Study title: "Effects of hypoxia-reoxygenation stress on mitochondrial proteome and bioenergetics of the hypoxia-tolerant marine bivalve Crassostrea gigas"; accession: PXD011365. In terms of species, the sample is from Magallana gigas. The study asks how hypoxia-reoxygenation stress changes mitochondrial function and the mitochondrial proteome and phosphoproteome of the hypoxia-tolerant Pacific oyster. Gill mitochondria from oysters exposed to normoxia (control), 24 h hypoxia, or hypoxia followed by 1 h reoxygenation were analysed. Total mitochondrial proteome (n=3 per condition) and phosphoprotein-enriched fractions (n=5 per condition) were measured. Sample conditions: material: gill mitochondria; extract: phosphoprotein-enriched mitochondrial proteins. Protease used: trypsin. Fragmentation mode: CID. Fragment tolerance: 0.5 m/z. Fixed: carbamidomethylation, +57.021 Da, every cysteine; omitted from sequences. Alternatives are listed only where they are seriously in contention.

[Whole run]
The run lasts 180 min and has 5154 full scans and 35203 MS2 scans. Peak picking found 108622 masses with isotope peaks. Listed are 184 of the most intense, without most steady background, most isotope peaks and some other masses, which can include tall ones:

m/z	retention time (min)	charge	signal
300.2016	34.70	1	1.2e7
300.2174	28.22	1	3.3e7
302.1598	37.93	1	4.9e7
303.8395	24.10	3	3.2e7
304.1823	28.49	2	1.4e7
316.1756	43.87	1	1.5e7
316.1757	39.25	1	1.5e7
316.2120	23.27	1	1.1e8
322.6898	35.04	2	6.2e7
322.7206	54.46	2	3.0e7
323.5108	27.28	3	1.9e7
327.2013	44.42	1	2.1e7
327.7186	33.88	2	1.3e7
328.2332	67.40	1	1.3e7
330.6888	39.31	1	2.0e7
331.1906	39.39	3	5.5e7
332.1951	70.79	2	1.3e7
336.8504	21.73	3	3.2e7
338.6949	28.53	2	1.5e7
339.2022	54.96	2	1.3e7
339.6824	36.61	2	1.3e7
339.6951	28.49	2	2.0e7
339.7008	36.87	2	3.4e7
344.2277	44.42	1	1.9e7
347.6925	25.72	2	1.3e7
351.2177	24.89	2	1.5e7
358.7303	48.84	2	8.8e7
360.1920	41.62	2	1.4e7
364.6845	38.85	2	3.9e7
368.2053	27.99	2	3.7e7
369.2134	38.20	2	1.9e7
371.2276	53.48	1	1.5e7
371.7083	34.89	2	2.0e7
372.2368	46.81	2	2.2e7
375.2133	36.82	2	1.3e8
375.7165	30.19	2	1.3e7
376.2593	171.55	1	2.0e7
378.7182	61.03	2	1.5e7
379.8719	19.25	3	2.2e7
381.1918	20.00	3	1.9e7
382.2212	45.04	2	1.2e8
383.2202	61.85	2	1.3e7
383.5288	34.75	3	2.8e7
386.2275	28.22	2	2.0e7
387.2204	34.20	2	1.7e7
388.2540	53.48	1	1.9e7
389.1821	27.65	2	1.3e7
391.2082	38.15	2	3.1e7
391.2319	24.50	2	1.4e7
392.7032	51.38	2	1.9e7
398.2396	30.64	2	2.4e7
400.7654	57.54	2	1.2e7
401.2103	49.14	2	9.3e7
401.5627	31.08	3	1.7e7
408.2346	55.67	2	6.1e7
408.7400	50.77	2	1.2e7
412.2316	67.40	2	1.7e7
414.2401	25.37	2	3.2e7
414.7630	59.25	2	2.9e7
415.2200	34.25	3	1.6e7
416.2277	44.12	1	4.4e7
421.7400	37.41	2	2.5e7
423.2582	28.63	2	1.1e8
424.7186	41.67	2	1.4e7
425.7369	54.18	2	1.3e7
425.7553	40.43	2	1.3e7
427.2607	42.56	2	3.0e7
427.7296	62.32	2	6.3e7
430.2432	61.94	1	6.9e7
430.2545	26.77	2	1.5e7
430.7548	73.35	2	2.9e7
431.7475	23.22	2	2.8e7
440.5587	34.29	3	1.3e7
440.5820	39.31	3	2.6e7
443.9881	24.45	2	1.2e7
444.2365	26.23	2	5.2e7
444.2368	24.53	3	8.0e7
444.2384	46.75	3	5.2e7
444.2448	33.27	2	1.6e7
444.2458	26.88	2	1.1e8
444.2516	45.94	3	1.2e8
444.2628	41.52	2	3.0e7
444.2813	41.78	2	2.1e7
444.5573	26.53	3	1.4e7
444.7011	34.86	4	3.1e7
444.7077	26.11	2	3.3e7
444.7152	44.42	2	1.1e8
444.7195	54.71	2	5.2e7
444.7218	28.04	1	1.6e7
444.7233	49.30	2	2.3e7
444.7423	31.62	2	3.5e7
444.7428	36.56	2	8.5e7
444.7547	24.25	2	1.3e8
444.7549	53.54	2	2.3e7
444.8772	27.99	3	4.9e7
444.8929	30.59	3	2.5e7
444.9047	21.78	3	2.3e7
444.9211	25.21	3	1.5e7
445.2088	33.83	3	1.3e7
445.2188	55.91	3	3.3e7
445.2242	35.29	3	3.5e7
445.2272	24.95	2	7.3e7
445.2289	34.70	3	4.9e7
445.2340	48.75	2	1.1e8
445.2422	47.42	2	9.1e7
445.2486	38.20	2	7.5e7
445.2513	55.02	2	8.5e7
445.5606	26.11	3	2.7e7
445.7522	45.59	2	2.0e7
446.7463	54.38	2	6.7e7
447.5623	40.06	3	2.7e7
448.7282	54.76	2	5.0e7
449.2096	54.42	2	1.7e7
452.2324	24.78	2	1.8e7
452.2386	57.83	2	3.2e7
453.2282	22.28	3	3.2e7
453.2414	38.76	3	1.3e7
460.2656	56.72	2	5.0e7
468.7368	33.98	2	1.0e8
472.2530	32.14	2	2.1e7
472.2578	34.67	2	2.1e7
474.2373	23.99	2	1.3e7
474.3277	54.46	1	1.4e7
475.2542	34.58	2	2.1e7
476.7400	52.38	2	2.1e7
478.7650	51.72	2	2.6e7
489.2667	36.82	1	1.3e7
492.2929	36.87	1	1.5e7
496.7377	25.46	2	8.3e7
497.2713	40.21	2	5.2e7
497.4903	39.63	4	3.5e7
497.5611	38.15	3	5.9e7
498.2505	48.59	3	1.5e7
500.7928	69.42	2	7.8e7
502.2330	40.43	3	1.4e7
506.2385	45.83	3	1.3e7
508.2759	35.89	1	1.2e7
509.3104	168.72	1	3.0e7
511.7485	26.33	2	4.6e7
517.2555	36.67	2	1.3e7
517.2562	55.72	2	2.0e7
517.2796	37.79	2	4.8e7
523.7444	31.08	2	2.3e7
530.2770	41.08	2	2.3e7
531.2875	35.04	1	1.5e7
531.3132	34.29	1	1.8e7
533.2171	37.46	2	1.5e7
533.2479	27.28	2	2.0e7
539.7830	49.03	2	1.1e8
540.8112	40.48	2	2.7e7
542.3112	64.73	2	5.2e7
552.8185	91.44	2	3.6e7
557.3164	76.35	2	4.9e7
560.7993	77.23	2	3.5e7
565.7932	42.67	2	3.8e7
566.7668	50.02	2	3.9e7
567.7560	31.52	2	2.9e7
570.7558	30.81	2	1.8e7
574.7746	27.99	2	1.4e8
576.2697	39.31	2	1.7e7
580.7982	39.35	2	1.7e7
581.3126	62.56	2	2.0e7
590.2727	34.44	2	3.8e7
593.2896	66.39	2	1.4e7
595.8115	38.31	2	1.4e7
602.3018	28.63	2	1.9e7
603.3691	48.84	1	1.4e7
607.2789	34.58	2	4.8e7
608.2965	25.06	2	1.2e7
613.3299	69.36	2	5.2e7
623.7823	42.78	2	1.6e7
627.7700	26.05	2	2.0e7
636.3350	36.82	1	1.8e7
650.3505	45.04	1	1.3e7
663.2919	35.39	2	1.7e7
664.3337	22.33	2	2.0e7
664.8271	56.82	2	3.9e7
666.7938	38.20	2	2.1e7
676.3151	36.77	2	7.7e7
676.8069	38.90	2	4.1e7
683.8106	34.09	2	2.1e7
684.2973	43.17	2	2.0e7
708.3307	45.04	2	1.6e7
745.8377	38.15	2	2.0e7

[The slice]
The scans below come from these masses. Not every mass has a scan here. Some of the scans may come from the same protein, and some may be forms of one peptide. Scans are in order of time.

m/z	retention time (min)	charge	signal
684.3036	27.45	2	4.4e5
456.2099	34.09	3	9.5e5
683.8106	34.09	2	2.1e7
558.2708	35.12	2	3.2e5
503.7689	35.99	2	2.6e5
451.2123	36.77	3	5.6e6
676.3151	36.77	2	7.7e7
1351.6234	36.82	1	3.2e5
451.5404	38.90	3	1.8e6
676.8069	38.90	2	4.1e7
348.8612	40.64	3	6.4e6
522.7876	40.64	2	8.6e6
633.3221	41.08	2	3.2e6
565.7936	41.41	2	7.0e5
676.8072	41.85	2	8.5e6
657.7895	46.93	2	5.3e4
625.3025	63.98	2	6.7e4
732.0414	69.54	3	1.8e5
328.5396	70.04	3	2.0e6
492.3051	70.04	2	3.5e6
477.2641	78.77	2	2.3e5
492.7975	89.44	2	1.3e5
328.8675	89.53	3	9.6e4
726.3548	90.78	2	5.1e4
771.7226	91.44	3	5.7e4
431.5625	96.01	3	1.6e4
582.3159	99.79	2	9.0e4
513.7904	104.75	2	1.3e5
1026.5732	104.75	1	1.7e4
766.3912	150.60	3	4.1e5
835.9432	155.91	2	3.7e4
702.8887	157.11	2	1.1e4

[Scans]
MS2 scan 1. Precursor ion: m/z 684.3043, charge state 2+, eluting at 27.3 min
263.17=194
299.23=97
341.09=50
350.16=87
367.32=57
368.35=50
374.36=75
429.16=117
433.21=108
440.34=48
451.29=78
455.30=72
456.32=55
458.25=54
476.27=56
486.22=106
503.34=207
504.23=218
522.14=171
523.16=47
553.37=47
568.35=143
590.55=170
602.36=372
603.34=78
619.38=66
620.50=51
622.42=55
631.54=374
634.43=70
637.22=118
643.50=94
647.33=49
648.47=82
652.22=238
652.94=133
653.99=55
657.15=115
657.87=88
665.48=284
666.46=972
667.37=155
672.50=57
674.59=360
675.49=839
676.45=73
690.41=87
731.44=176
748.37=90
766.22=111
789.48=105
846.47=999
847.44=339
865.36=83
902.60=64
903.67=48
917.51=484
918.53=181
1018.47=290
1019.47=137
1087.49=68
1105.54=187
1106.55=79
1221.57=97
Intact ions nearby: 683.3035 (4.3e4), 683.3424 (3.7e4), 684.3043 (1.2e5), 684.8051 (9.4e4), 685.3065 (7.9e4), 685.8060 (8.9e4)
Peptide matches:
  M(+15.99)DSTAN(+0.98)EVEQVK, 99%
Peaks accounted for:
263.17: b_2
350.16: b_3
374.36: y_3
433.21: b_4-H2O
451.29: b_4
486.22: y_4-NH3
503.34: y_4
504.23: b_5-H2O
522.14: b_5
523.16: b_5 isotope
553.37: y_10^2
602.36: y_5
603.34: y_5 isotope
637.22: b_6
675.49: p-H2O^2
731.44: y_6
748.37: b_7-H2O
766.22: b_7
846.47: y_7
847.44: y_7 isotope
865.36: b_8
917.51: y_8
918.53: y_8 isotope
1018.47: y_9
1019.47: y_9 isotope
1087.49: y_10-H2O
1105.54: y_10
1106.55: y_10 isotope
1221.57: b_11

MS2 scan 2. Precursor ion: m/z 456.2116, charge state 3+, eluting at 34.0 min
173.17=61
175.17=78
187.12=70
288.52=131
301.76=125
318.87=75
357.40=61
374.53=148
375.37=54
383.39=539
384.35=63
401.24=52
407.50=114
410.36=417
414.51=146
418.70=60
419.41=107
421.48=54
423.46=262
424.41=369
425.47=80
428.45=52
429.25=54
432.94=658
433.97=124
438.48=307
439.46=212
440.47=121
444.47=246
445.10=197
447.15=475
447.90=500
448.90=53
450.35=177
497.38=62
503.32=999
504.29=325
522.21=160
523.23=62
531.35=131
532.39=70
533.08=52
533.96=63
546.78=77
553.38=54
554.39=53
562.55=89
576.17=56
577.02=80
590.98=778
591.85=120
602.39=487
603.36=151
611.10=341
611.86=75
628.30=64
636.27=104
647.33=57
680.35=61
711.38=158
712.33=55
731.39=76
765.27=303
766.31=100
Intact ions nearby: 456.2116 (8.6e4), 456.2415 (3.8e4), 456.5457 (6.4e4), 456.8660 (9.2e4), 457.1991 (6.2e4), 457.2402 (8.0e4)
Against scan 1, the neutral mass is about 0.98 Da lighter. Shared peaks include scan 1's b_5, y_4, y_5 and y_6.
Peptide matches:
  M(+15.99)DSTANEVEQVK, 90%
Peaks accounted for:
301.76: y_5^2
383.39: b_7^2
423.46: y_7^2
432.94: b_8^2
497.38: b_9^2
503.32: y_4
504.29: y_4 isotope
522.21: b_5
523.23: b_5 isotope
602.39: y_5
603.36: y_5 isotope
611.10: b_11^2
636.27: b_6
731.39: y_6
765.27: b_7
766.31: b_7 isotope

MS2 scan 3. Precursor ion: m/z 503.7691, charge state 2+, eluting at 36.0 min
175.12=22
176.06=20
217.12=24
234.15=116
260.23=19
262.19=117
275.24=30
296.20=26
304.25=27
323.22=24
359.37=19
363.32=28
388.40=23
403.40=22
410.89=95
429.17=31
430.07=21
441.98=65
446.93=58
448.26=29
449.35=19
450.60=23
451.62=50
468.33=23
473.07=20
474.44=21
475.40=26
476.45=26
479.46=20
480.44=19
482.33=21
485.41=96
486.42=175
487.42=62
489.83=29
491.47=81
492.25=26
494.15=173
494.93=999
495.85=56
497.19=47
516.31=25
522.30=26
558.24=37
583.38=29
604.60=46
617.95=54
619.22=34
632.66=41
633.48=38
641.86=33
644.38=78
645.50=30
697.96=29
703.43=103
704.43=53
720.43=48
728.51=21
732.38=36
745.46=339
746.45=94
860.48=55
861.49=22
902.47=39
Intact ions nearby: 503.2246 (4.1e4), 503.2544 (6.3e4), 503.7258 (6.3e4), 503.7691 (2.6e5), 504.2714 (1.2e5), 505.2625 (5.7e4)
Peptide matches:
  NFTQQLQK, 99%
Peaks accounted for:
234.15: a_2
262.19: b_2
275.24: y_2
363.32: b_3
388.40: y_3
494.93: p-H2O^2
516.31: y_4
644.38: y_5
645.50: y_5 isotope
728.51: y_6-NH3
732.38: b_6
745.46: y_6
746.45: y_6 isotope
860.48: b_7
861.49: b_7 isotope

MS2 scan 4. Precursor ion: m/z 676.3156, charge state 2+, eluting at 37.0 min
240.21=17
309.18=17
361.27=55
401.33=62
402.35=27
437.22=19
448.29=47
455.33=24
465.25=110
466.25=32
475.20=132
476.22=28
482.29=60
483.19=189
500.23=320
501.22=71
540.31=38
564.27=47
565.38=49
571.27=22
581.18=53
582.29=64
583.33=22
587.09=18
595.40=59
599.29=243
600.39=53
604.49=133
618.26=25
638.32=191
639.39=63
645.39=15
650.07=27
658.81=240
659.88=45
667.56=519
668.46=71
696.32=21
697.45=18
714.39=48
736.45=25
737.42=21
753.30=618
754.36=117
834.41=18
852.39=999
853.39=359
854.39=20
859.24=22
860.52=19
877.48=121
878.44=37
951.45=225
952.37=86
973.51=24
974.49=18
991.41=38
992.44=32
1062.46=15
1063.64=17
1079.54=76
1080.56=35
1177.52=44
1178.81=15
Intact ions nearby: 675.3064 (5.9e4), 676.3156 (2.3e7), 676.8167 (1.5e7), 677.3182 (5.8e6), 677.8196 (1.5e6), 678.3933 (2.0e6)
Peptide matches:
  GSQQVVDYNGER, 99%
Peaks accounted for:
361.27: y_3
401.33: b_4
475.20: y_4
482.29: b_5-H2O
483.19: b_5-NH3
500.23: b_5
501.22: b_5 isotope
540.31: y_9^2
582.29: b_6-NH3
583.33: b_6-NH3 isotope
599.29: b_6
600.39: b_6 isotope
604.49: y_10^2
638.32: y_5
639.39: y_5 isotope
667.56: p-H2O^2
696.32: b_7-H2O
714.39: b_7
753.30: y_6
754.36: y_6 isotope
834.41: y_7-H2O
852.39: y_7
853.39: y_7 isotope
877.48: b_8
878.44: b_8 isotope
951.45: y_8
952.37: y_8 isotope
973.51: b_9-H2O
991.41: b_9
1079.54: y_9
1080.56: y_9 isotope
1177.52: b_11

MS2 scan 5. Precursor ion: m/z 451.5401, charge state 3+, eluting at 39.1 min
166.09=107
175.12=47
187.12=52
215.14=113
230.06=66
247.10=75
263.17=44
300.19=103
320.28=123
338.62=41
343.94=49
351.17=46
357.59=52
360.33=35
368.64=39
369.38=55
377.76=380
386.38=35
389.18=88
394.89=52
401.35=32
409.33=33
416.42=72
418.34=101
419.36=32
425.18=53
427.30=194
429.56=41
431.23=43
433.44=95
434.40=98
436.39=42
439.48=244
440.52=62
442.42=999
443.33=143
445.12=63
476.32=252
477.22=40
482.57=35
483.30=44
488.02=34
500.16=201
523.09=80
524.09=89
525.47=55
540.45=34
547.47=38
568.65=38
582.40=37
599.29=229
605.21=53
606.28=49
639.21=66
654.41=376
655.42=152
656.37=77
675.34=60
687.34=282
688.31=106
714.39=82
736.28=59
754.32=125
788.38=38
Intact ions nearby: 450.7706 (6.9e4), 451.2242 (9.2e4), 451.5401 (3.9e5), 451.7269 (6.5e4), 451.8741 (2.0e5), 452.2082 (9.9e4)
Compared with scan 4, the neutral mass is about 0.98 Da heavier. The peaks in common include scan 4's b_5, b_6 and b_7.
Peptide matches:
  GSQQVVDYN(+0.98)GER, 98%
Peaks accounted for:
175.12: y_1
300.19: b_6^2
320.28: y_5^2
377.76: y_6^2
418.34: y_7-H2O^2
427.30: y_7^2
439.48: b_8^2
476.32: y_4
477.22: y_4 isotope
500.16: b_5
599.29: b_6
714.39: b_7
754.32: y_6

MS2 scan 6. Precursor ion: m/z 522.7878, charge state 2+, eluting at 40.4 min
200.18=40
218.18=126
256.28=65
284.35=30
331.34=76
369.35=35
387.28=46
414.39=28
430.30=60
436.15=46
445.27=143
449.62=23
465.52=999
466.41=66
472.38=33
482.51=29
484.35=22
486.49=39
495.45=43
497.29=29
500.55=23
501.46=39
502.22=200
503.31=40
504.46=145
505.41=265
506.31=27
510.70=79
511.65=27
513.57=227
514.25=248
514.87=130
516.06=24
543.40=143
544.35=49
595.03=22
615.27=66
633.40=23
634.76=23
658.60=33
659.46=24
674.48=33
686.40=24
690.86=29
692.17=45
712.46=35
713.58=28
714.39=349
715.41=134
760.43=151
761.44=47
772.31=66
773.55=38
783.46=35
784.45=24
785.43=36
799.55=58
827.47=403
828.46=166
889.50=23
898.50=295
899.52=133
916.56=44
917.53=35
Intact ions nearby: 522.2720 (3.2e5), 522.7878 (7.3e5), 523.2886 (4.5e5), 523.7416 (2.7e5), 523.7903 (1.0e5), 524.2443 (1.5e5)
Peptide matches:
  DRDDLVIAK, 99%
Peaks accounted for:
200.18: y_2-H2O
218.18: y_2
331.34: y_3
430.30: y_4
465.52: y_8^2
502.22: b_4
503.31: b_4 isotope
513.57: p-H2O^2
543.40: y_5
544.35: y_5 isotope
615.27: b_5
686.40: a_6
714.39: b_6
715.41: b_6 isotope
827.47: b_7
828.46: b_7 isotope
898.50: b_8
899.52: b_8 isotope

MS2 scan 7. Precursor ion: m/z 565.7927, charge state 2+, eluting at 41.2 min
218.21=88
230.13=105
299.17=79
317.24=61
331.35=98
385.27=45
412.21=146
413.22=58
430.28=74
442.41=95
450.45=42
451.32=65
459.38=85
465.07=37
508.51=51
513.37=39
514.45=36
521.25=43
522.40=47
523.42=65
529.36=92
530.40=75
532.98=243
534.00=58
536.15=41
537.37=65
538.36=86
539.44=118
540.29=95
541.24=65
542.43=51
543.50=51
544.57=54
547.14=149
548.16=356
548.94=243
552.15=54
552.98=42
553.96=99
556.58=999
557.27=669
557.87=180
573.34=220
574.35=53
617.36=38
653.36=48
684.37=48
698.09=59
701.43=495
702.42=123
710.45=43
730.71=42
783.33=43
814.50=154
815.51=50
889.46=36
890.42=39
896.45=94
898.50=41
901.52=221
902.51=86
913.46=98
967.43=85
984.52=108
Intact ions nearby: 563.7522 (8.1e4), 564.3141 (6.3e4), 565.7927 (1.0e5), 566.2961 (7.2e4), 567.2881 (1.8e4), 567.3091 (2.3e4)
Peptide matches:
  DNSLQNQIAK, 99%
Peaks accounted for:
218.21: y_2
230.13: b_2
299.17: b_3-H2O
317.24: b_3
331.35: y_3
412.21: b_4-H2O
430.28: b_4
442.41: y_8-H2O^2 or y_4-NH3
451.32: y_8^2
459.38: y_4
556.58: p-H2O^2
573.34: y_5
574.35: y_5 isotope
684.37: y_6-NH3
701.43: y_6
702.42: y_6 isotope
783.33: b_7-NH3
814.50: y_7
815.51: y_7 isotope
896.45: b_8-NH3
901.52: y_8
902.51: y_8 isotope
913.46: b_8
967.43: b_9-NH3
984.52: b_9

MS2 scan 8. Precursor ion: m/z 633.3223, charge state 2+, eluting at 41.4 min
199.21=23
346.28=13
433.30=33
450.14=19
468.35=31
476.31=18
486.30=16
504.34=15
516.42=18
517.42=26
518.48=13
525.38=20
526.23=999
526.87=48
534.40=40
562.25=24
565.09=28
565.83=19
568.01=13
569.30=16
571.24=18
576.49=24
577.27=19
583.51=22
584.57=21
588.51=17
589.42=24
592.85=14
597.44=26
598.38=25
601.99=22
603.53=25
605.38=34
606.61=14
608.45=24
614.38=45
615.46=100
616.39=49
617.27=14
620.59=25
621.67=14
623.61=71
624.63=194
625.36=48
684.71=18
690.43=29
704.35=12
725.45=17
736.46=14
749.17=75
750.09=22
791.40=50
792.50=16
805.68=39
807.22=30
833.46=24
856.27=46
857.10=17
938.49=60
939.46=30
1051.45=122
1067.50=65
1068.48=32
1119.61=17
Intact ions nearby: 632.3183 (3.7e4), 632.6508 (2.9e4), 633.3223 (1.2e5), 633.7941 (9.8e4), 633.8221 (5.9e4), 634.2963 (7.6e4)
Peptide matches:
  VVEFTQESAQK, 99%
Peaks accounted for:
199.21: b_2
346.28: y_3
433.30: y_4
534.40: y_9^2
562.25: y_5
624.63: p-H2O^2
690.43: y_6
704.35: b_6
791.40: y_7
792.50: y_7 isotope
833.46: b_7
938.49: y_8
939.46: y_8 isotope
1067.50: y_9
1068.48: y_9 isotope

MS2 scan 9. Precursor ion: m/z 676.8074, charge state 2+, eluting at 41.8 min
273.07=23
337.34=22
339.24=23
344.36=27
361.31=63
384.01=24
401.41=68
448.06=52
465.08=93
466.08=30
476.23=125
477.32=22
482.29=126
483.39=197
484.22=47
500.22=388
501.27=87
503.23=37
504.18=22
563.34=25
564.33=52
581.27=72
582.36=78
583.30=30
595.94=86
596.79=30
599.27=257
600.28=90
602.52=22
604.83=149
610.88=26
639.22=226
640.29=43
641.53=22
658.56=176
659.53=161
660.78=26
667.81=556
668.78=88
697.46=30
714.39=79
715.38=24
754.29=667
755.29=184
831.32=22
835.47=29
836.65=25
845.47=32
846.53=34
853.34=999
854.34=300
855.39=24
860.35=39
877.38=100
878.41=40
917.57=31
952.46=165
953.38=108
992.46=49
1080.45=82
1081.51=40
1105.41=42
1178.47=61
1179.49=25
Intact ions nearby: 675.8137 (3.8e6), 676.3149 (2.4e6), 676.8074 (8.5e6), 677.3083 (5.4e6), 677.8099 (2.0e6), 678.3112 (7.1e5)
The same neutral mass as scan 5, in a different charge state, but 3 min later. Recurring here: scan 5's b_5, b_6, b_7, y_4 and y_6.
Peptide matches:
  GSQQVVDYN(+0.98)GER, 99%
Peaks accounted for:
273.07: b_3
476.23: y_4
477.32: y_4 isotope
482.29: b_5-H2O
500.22: b_5
501.27: b_5 isotope
581.27: b_6-H2O
582.36: b_6-NH3
583.30: b_6-NH3 isotope
595.94: y_10-H2O^2
599.27: b_6
600.28: b_6 isotope
604.83: y_10^2
639.22: y_5
640.29: y_5 isotope
667.81: p-H2O^2
714.39: b_7
715.38: b_7 isotope
754.29: y_6
755.29: y_6 isotope
853.34: y_7
854.34: y_7 isotope
860.35: b_8-NH3
877.38: b_8
878.41: b_8 isotope
952.46: y_8
953.38: y_8 isotope
992.46: b_9
1080.45: y_9
1081.51: y_9 isotope
1178.47: b_11
1179.49: b_11 isotope

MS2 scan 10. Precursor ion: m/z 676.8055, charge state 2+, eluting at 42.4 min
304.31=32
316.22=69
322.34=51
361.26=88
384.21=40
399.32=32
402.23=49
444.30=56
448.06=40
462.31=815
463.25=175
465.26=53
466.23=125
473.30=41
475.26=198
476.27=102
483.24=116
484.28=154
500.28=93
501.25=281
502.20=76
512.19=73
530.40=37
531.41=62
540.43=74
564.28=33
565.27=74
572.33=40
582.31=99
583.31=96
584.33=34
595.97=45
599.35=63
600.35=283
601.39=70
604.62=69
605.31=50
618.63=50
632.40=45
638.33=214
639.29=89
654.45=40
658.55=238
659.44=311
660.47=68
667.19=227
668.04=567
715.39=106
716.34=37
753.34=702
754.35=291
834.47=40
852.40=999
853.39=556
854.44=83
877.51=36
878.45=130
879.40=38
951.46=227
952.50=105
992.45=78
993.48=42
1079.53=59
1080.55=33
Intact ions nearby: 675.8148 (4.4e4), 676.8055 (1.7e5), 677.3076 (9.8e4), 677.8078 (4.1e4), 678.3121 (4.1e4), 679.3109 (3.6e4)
Against scan 4, the neutral mass is about 0.98 Da heavier. Shared peaks include that scan's y_3, y_4, y_5, y_6, y_7, y_8, y_9 and y_9^2.
Peptide matches:
  GSQ(+0.98)QVVDYNGER, 85%
  GSQQ(+0.98)VVDYNGER, 10%
Fragments explained for the leading candidate:
304.31: y_2
361.26: y_3
384.21: b_4-H2O
402.23: b_4
473.30: a_5
475.26: y_4
483.24: b_5-H2O
484.28: b_5-NH3
501.25: b_5
502.20: b_5 isotope
540.43: y_9^2
572.33: a_6
582.31: b_6-H2O
600.35: b_6
601.39: b_6 isotope
638.33: y_5
639.29: y_5 isotope
668.04: p-H2O^2
715.39: b_7
716.34: b_7 isotope
753.34: y_6
754.35: y_6 isotope
834.47: y_7-H2O
852.40: y_7
853.39: y_7 isotope
878.45: b_8
879.40: b_8 isotope
951.46: y_8
952.50: y_8 isotope
992.45: b_9
993.48: b_9 isotope
1079.53: y_9
1080.55: y_9 isotope

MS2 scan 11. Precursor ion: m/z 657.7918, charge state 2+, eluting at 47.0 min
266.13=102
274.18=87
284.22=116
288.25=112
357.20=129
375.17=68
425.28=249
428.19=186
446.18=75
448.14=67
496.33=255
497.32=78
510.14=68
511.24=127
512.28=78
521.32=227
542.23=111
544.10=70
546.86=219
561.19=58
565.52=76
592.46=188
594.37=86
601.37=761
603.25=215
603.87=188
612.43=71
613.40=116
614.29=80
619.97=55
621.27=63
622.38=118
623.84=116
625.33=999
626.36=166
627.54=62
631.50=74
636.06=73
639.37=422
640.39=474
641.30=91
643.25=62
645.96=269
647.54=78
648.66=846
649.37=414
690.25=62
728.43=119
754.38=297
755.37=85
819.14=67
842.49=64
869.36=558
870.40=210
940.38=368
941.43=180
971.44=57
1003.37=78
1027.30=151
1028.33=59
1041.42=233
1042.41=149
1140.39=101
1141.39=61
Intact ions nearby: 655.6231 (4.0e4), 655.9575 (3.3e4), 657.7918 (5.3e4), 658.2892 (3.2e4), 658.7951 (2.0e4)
Peptide matches:
  (+42.01)-ACTADEEAHLR, 99%
Peaks accounted for:
274.18: b_2
288.25: y_2
357.20: b_3-H2O
375.17: b_3
425.28: y_3
428.19: b_4-H2O
446.18: b_4
496.33: y_4
497.32: y_4 isotope
521.32: y_9^2
544.10: b_5-NH3
561.19: b_5
601.37: y_10^2
625.33: y_5
626.36: y_5 isotope
648.66: p-H2O^2
690.25: b_6
754.38: y_6
755.37: y_6 isotope
819.14: b_7
869.36: y_7
870.40: y_7 isotope
940.38: y_8
941.43: y_8 isotope
1027.30: b_9
1028.33: b_9 isotope
1041.42: y_9
1042.41: y_9 isotope
1140.39: b_10
1141.39: b_10 isotope

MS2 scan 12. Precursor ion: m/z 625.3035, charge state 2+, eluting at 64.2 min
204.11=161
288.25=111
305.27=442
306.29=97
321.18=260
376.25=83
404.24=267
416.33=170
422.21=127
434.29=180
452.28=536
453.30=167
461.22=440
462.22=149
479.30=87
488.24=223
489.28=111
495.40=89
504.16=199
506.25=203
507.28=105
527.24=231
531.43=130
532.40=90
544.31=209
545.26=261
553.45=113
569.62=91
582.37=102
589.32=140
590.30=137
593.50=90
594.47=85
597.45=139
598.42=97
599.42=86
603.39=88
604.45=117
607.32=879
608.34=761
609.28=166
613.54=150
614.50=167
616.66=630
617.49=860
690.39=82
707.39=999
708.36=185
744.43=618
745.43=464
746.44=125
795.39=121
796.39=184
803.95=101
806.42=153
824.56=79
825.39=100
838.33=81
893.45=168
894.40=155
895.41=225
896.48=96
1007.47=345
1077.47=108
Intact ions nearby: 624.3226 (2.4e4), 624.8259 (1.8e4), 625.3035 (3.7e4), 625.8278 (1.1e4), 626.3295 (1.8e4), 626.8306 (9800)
Peptide matches: unknown

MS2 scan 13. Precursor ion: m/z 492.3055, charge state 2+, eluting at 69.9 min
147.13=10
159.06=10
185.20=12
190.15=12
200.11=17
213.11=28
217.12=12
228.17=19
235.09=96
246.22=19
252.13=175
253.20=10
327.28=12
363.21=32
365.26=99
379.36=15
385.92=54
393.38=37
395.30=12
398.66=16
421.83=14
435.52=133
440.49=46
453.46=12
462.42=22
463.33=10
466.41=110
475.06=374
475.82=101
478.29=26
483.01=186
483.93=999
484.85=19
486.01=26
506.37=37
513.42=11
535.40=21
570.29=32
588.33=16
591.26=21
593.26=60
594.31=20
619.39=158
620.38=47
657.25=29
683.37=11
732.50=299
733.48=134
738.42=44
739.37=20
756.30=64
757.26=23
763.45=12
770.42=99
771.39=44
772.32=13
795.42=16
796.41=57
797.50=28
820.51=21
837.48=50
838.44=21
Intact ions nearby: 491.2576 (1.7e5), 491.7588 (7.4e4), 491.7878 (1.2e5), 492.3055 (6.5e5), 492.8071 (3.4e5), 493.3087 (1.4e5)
Peptide matches:
  NHILLFVK, 99%
Peaks accounted for:
235.09: b_2-NH3
252.13: b_2
365.26: b_3
393.38: y_3
435.52: y_7^2
478.29: b_4
506.37: y_4
591.26: b_5
619.39: y_5
620.38: y_5 isotope
732.50: y_6
733.48: y_6 isotope
738.42: b_6
739.37: b_6 isotope
820.51: b_7-NH3
837.48: b_7
838.44: b_7 isotope

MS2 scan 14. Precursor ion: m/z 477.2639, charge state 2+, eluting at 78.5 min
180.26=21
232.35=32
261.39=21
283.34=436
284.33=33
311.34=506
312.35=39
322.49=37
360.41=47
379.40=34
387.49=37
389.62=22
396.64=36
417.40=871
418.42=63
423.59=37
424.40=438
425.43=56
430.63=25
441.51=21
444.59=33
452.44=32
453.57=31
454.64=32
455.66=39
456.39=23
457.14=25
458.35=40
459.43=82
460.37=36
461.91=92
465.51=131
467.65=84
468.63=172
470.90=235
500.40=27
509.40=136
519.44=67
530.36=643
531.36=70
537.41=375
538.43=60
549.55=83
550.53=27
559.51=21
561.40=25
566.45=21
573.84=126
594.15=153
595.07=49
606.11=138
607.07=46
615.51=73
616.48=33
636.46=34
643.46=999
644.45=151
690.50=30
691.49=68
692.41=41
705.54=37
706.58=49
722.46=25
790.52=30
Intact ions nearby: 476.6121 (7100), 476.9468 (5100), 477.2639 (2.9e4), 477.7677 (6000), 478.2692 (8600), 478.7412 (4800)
Peptide matches:
  YFLIGQGR, 99%
Peaks accounted for:
232.35: y_2
283.34: a_2
311.34: b_2
360.41: y_3
417.40: y_4
418.42: y_4 isotope
424.40: b_3
425.43: b_3 isotope
468.63: p-H2O^2
509.40: a_4
519.44: b_4-H2O
530.36: y_5
531.36: y_5 isotope
537.41: b_4
538.43: b_4 isotope
643.46: y_6
644.45: y_6 isotope
705.54: b_6-NH3
722.46: b_6
790.52: y_7

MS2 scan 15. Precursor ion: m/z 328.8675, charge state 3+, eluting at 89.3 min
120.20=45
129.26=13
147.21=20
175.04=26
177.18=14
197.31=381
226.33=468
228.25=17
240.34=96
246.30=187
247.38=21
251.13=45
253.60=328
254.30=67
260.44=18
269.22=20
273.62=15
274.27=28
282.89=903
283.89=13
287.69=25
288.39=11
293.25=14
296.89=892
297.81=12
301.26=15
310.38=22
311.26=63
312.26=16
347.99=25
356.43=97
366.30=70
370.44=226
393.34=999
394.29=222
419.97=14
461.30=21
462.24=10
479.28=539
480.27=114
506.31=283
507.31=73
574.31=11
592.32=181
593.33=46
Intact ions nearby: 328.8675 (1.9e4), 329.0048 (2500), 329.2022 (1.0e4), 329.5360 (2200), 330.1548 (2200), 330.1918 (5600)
Peptide matches:
  N(+0.98)HILLFVK, 95%
Peaks accounted for:
120.20: imm(F)
147.21: y_1
197.31: y_3^2
240.34: b_4^2
246.30: y_2
253.60: y_4^2
296.89: b_5^2
310.38: y_5^2
366.30: b_3
370.44: b_6^2
393.34: y_3
394.29: y_3 isotope
461.30: b_4-H2O
479.28: b_4
480.27: b_4 isotope
506.31: y_4
507.31: y_4 isotope
592.32: b_5
593.33: b_5 isotope

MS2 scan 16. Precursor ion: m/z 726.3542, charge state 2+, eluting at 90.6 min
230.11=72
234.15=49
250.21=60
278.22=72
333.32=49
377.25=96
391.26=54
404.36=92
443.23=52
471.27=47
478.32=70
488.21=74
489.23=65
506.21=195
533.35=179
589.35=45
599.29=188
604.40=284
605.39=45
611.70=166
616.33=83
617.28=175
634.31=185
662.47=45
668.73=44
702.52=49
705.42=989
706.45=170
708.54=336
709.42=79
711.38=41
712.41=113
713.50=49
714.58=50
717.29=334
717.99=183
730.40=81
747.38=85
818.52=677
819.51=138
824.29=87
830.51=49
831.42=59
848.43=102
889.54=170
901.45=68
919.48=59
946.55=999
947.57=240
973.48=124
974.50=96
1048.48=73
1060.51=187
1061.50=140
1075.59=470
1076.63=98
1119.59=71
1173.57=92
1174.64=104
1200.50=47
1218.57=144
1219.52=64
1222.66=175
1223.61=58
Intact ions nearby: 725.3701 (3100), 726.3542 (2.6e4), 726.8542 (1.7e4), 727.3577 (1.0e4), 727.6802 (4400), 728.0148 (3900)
Peptide matches:
  N(+0.98)NFEGAITAEAVSK, 60%
  NN(+0.98)FEGAITAEAVSK, 35%
Fragments explained for the leading candidate:
230.11: b_2
234.15: y_2
333.32: y_3
377.25: b_3
404.36: y_4
478.32: a_4
488.21: b_4-H2O
506.21: b_4
533.35: y_5
604.40: y_6
605.39: y_6 isotope
616.33: b_6-H2O
617.28: b_6-NH3
634.31: b_6
705.42: y_7
706.45: y_7 isotope
717.29: p-H2O^2
730.40: b_7-NH3
747.38: b_7
818.52: y_8
819.51: y_8 isotope
830.51: b_8-H2O
831.42: b_8-NH3
848.43: b_8
889.54: y_9
901.45: b_9-H2O
919.48: b_9
946.55: y_10
947.57: y_10 isotope
1048.48: b_10
1075.59: y_11
1076.63: y_11 isotope
1119.59: b_11
1200.50: b_12-H2O
1218.57: b_12
1219.52: b_12 isotope
1222.66: y_12
1223.61: y_12 isotope

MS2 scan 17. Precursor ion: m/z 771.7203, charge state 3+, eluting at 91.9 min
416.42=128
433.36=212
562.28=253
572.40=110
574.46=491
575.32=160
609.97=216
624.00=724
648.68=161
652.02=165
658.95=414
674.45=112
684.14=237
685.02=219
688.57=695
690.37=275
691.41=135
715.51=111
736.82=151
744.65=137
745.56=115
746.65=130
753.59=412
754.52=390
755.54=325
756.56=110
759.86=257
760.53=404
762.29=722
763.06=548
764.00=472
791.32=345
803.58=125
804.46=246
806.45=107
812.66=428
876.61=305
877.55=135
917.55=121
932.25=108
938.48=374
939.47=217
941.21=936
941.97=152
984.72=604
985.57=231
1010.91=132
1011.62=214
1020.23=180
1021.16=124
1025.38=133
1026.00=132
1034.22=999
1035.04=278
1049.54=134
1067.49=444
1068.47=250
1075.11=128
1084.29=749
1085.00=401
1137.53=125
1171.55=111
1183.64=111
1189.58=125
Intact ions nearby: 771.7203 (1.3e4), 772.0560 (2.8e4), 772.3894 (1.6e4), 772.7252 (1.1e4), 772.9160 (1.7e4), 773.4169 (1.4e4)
Compared with scan 8, this peptide measures about 1047.51 Da heavier. The peaks in common include that scan's y_4, y_5, y_6, y_7, y_8 and y_9.
Peptide matches:
  FVSSNRLPM(+15.99)VVEFTQESAQK, 99%
Peaks accounted for:
433.36: y_4
562.28: y_5
574.46: b_10^2
624.00: b_11^2
688.57: b_12^2
690.37: y_6
762.29: b_13^2
791.32: y_7
804.46: b_7
812.66: b_14^2
876.61: b_15^2
938.48: y_8
939.47: y_8 isotope
941.21: b_16^2
984.72: b_17^2
1020.23: b_18^2
1034.22: y_18^2
1067.49: y_9
1068.47: y_9 isotope
1084.29: b_19^2

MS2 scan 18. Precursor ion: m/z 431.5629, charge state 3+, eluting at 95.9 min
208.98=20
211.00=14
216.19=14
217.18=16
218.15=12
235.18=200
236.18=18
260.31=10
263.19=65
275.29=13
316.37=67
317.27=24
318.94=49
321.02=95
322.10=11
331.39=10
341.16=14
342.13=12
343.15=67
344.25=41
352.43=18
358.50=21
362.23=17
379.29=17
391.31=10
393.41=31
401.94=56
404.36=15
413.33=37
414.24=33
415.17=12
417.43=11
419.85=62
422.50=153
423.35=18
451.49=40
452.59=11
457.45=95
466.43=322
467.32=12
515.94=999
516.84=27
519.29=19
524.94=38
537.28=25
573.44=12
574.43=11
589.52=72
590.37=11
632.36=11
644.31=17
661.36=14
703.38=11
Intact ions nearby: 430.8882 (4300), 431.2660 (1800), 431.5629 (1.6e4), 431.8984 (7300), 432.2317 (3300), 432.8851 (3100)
Peptide matches:
  N(+0.98)FVEVALDEKK, 98%
Peaks accounted for:
235.18: a_2 or y_6^3
263.19: b_2
401.94: y_7^2
457.45: y_8-H2O^2
466.43: y_8^2
515.94: y_9^2
589.52: y_10^2

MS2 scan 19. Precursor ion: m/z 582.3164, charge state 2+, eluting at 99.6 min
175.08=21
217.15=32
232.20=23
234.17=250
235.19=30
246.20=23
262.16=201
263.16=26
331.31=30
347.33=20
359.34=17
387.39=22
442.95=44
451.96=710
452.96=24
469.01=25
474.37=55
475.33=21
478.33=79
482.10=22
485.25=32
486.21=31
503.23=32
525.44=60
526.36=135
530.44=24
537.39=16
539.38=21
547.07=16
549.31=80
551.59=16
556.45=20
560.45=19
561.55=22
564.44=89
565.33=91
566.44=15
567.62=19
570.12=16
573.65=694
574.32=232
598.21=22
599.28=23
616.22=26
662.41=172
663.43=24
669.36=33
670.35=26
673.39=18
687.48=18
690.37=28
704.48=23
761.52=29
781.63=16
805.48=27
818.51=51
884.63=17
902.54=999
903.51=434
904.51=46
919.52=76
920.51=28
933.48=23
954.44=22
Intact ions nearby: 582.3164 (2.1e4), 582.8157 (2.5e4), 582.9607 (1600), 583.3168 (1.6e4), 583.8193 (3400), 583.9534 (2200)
Peptide matches:
  NFPTMVSVLR, 99%
Peaks accounted for:
175.08: y_1
234.17: a_2
262.16: b_2
331.31: a_3
387.39: y_3
451.96: y_8^2
474.37: y_4
475.33: y_4 isotope
556.45: y_5-NH3
573.65: p-H2O^2
574.32: b_5-NH3
662.41: a_6
690.37: b_6
704.48: y_6
805.48: y_7
902.54: y_8
903.51: y_8 isotope

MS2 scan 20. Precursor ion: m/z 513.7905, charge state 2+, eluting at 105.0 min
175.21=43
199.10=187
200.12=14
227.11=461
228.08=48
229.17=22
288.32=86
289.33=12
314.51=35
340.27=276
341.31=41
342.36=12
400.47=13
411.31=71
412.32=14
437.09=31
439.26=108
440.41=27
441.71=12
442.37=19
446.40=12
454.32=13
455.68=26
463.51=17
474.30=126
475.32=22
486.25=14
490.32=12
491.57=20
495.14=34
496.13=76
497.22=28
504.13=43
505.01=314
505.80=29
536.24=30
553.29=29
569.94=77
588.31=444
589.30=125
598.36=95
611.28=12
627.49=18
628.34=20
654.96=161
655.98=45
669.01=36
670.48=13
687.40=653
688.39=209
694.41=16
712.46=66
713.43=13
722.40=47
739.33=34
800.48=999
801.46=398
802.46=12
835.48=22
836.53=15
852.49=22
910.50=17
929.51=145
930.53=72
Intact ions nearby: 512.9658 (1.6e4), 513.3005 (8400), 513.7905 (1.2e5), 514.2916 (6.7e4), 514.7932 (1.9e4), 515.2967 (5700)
Peptide matches:
  PEIVNWLR, 99%
Peaks accounted for:
175.21: y_1
199.10: a_2
227.11: b_2
288.32: y_2
340.27: b_3
411.31: a_4
439.26: b_4
440.41: b_4 isotope
474.30: y_3
475.32: y_3 isotope
505.01: p-H2O^2
536.24: b_5-NH3
553.29: b_5
588.31: y_4
589.30: y_4 isotope
687.40: y_5
688.39: y_5 isotope
722.40: b_6-NH3
739.33: b_6
800.48: y_6
801.46: y_6 isotope
835.48: b_7-NH3
852.49: b_7
929.51: y_7
930.53: y_7 isotope

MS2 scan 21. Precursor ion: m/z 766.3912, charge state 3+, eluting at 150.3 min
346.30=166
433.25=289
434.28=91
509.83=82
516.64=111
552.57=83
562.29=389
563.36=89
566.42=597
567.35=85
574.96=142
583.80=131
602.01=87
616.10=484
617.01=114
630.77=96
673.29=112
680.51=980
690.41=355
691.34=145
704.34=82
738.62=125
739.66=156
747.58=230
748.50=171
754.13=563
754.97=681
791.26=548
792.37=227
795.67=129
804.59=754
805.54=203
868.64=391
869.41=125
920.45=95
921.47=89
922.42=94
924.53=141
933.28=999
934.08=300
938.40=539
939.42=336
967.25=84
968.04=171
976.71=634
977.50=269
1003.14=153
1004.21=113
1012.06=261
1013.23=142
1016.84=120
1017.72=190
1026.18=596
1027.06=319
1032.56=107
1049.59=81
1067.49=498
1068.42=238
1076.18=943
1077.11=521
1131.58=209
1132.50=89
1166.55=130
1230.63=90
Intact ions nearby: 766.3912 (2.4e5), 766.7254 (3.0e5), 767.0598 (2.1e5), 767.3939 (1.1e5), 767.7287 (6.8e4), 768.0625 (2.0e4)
Against scan 17, the neutral mass is about 15.99 Da lighter. The peaks in common include scan 17's y_4, y_5, y_6, y_7, y_8 and y_9. Shifted by that mass, divided by the ion's charge: that scan's b_10^2 to 566.42, b_11^2 to 616.10, b_12^2 to 680.51, b_13^2 to 754.13, b_15^2 to 868.64.
Peptide matches:
  FVSSNRLPMVVEFTQESAQK, 99%
Peaks accounted for:
346.30: y_3 or b_6^2
433.25: y_4
434.28: y_4 isotope
562.29: y_5
563.36: y_5 isotope
566.42: b_10^2
583.80: y_10^2
616.10: b_11^2
673.29: y_6-NH3 or b_6-H2O
680.51: b_12^2
690.41: y_6
747.58: y_13^2
754.13: b_13^2
791.26: y_7
792.37: y_7 isotope
804.59: b_14^2 or b_7
868.64: b_15^2
920.45: y_8-H2O
933.28: b_16^2
938.40: y_8
939.42: y_8 isotope
976.71: b_17^2
1003.14: b_18-H2O^2
1012.06: b_18^2
1026.18: y_18^2
1032.56: b_9
1049.59: y_9-H2O
1067.49: y_9
1068.42: y_9 isotope
1131.58: b_10
1132.50: b_10 isotope
1166.55: y_10
1230.63: b_11

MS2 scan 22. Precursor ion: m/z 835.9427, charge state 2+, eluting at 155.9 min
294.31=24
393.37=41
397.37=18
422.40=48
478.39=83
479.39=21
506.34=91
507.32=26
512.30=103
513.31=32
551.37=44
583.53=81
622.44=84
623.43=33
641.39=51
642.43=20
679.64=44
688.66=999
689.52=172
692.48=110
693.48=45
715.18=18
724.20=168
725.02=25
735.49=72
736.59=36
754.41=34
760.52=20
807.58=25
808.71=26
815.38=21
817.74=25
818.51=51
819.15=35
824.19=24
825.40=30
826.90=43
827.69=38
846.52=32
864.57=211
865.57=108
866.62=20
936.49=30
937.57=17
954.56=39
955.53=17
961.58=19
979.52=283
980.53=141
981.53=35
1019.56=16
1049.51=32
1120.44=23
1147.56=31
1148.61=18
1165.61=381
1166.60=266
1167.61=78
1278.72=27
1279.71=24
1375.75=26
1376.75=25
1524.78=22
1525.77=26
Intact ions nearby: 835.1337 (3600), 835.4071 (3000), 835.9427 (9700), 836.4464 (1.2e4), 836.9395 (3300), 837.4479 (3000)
Peptide matches:
  (-17.03)-QLAPIWDELAEKFK, 99%
Peaks accounted for:
294.31: y_2
393.37: b_4
422.40: y_3
478.39: a_5
506.34: b_5
507.32: b_5 isotope
551.37: y_4
583.53: y_9^2
622.44: y_5
623.43: y_5 isotope
688.66: y_11^2
692.48: b_6
693.48: b_6 isotope
724.20: y_12^2
735.49: y_6
736.59: y_6 isotope
807.58: b_7
846.52: y_7-H2O
864.57: y_7
865.57: y_7 isotope
936.49: b_8
937.57: b_8 isotope
961.58: y_8-H2O
979.52: y_8
980.53: y_8 isotope
1049.51: b_9
1147.56: y_9-H2O
1165.61: y_9
1166.60: y_9 isotope
1278.72: y_10
1279.71: y_10 isotope
1375.75: y_11
1376.75: y_11 isotope
1524.78: b_13
1525.77: b_13 isotope

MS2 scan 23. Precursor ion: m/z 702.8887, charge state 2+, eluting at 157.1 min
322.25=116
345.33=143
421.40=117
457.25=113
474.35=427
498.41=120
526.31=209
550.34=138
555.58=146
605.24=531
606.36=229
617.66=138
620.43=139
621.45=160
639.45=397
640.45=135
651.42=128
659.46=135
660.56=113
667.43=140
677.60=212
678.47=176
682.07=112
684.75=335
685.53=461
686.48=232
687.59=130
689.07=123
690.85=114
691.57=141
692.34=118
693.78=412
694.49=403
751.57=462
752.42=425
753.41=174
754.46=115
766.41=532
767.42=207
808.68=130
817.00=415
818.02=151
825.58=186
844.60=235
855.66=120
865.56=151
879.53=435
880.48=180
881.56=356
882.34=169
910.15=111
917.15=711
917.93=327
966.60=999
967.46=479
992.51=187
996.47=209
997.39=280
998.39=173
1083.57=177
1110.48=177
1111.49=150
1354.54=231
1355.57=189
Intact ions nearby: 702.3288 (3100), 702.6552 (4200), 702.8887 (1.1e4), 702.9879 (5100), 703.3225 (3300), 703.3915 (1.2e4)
Peptide matches:
  GLLELIDTEVFR, 99%
Peaks accounted for:
322.25: y_2
421.40: y_3
498.41: a_5
526.31: b_5
550.34: y_4
621.45: b_6-H2O
639.45: b_6
640.45: b_6 isotope
651.42: y_5
693.78: p-H2O^2
766.41: y_6
767.42: y_6 isotope
855.66: b_8
879.53: y_7
880.48: y_7 isotope
966.60: b_9-H2O
967.46: b_9-H2O isotope
992.51: y_8
1083.57: b_10

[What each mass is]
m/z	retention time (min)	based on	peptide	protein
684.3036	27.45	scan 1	M(+15.99)DSTAN(+0.98)EVEQVK	Protein disulfide-isomerase (A0A8W8IB15)
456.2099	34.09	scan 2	M(+15.99)DSTANEVEQVK	Protein disulfide-isomerase (A0A8W8IB15)
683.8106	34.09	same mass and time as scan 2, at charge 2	M(+15.99)DSTANEVEQVK	Protein disulfide-isomerase (A0A8W8IB15)
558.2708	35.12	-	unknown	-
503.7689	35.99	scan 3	NFTQQLQK	a variant or close relative of Protein argonaute-1 (K1QDV6)
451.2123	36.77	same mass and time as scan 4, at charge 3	GSQQVVDYNGER	Protein disulfide-isomerase (A0A8W8IB15)
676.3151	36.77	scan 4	GSQQVVDYNGER	Protein disulfide-isomerase (A0A8W8IB15)
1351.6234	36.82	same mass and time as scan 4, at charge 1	GSQQVVDYNGER	Protein disulfide-isomerase (A0A8W8IB15)
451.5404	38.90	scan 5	GSQQVVDYN(+0.98)GER	Protein disulfide-isomerase (A0A8W8IB15)
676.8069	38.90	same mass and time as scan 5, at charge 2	GSQQVVDYN(+0.98)GER	Protein disulfide-isomerase (A0A8W8IB15)
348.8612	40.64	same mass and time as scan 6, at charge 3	DRDDLVIAK	Protein disulfide-isomerase (A0A8W8IB15)
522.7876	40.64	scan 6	DRDDLVIAK	Protein disulfide-isomerase (A0A8W8IB15)
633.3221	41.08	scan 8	VVEFTQESAQK	Protein disulfide-isomerase (A0A8W8IB15)
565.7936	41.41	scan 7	DNSLQNQIAK	RAP domain-containing protein (A0A8W8NFA8)
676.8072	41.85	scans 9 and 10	GSQQVVDYN(+0.98)GER	Protein disulfide-isomerase (A0A8W8IB15)
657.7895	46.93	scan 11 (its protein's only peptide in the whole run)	(+42.01)-ACTADEEAHLR	Calcyphosin-like protein (K1QXF5) (rests on one peptide)
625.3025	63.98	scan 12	unknown	-
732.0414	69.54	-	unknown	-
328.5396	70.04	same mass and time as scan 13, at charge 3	NHILLFVK	Protein disulfide-isomerase (A0A8W8IB15)
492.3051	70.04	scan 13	NHILLFVK	Protein disulfide-isomerase (A0A8W8IB15)
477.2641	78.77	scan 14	YFLIGQGR	von Willebrand factor A domain-containing protein 7 (A0A8W8N557)
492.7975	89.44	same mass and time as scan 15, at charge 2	N(+0.98)HILLFVK	Protein disulfide-isomerase (A0A8W8IB15)
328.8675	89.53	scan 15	N(+0.98)HILLFVK	Protein disulfide-isomerase (A0A8W8IB15)
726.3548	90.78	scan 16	N(+0.98)NFEGAITAEAVSK (site uncertain)	Protein disulfide-isomerase (A0A8W8IB15)
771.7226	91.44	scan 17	FVSSNRLPM(+15.99)VVEFTQESAQK	Protein disulfide-isomerase (A0A8W8IB15)
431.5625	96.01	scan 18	N(+0.98)FVEVALDEKK	Protein disulfide-isomerase (A0A8W8IB15)
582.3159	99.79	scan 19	NFPTMVSVLR	RAP domain-containing protein (A0A8W8NFA8)
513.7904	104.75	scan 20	PEIVNWLR	Protein disulfide-isomerase (A0A8W8IB15)
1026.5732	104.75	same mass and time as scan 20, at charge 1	PEIVNWLR	Protein disulfide-isomerase (A0A8W8IB15)
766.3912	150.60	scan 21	FVSSNRLPMVVEFTQESAQK	Protein disulfide-isomerase (A0A8W8IB15)
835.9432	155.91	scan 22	(-17.03)-QLAPIWDELAEKFK	Protein disulfide-isomerase (A0A8W8IB15)
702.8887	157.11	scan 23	GLLELIDTEVFR	a variant or close relative of von Willebrand factor A domain-containing protein 7 (A0A8W8N557)

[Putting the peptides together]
- Scans 1, 2, 4, 5, 6, 8, 9, 10, 13, 15, 16, 17, 18, 20, 21 and 22: 10 peptides of Protein disulfide-isomerase (A0A8W8IB15, Magallana gigas). These scans cover residues 118-125, 209-242, 250-257, 371-381, 397-431 and 444-455 of its 495 residues.
- Scans 7 and 19: 2 peptides of RAP domain-containing protein (A0A8W8NFA8, Magallana gigas). These scans cover residues 206-215 and 460-469 of its 625 residues.
- Scans 14 and 23: 2 peptides of von Willebrand factor A domain-containing protein 7 (A0A8W8N557, Magallana gigas) or of its close relatives.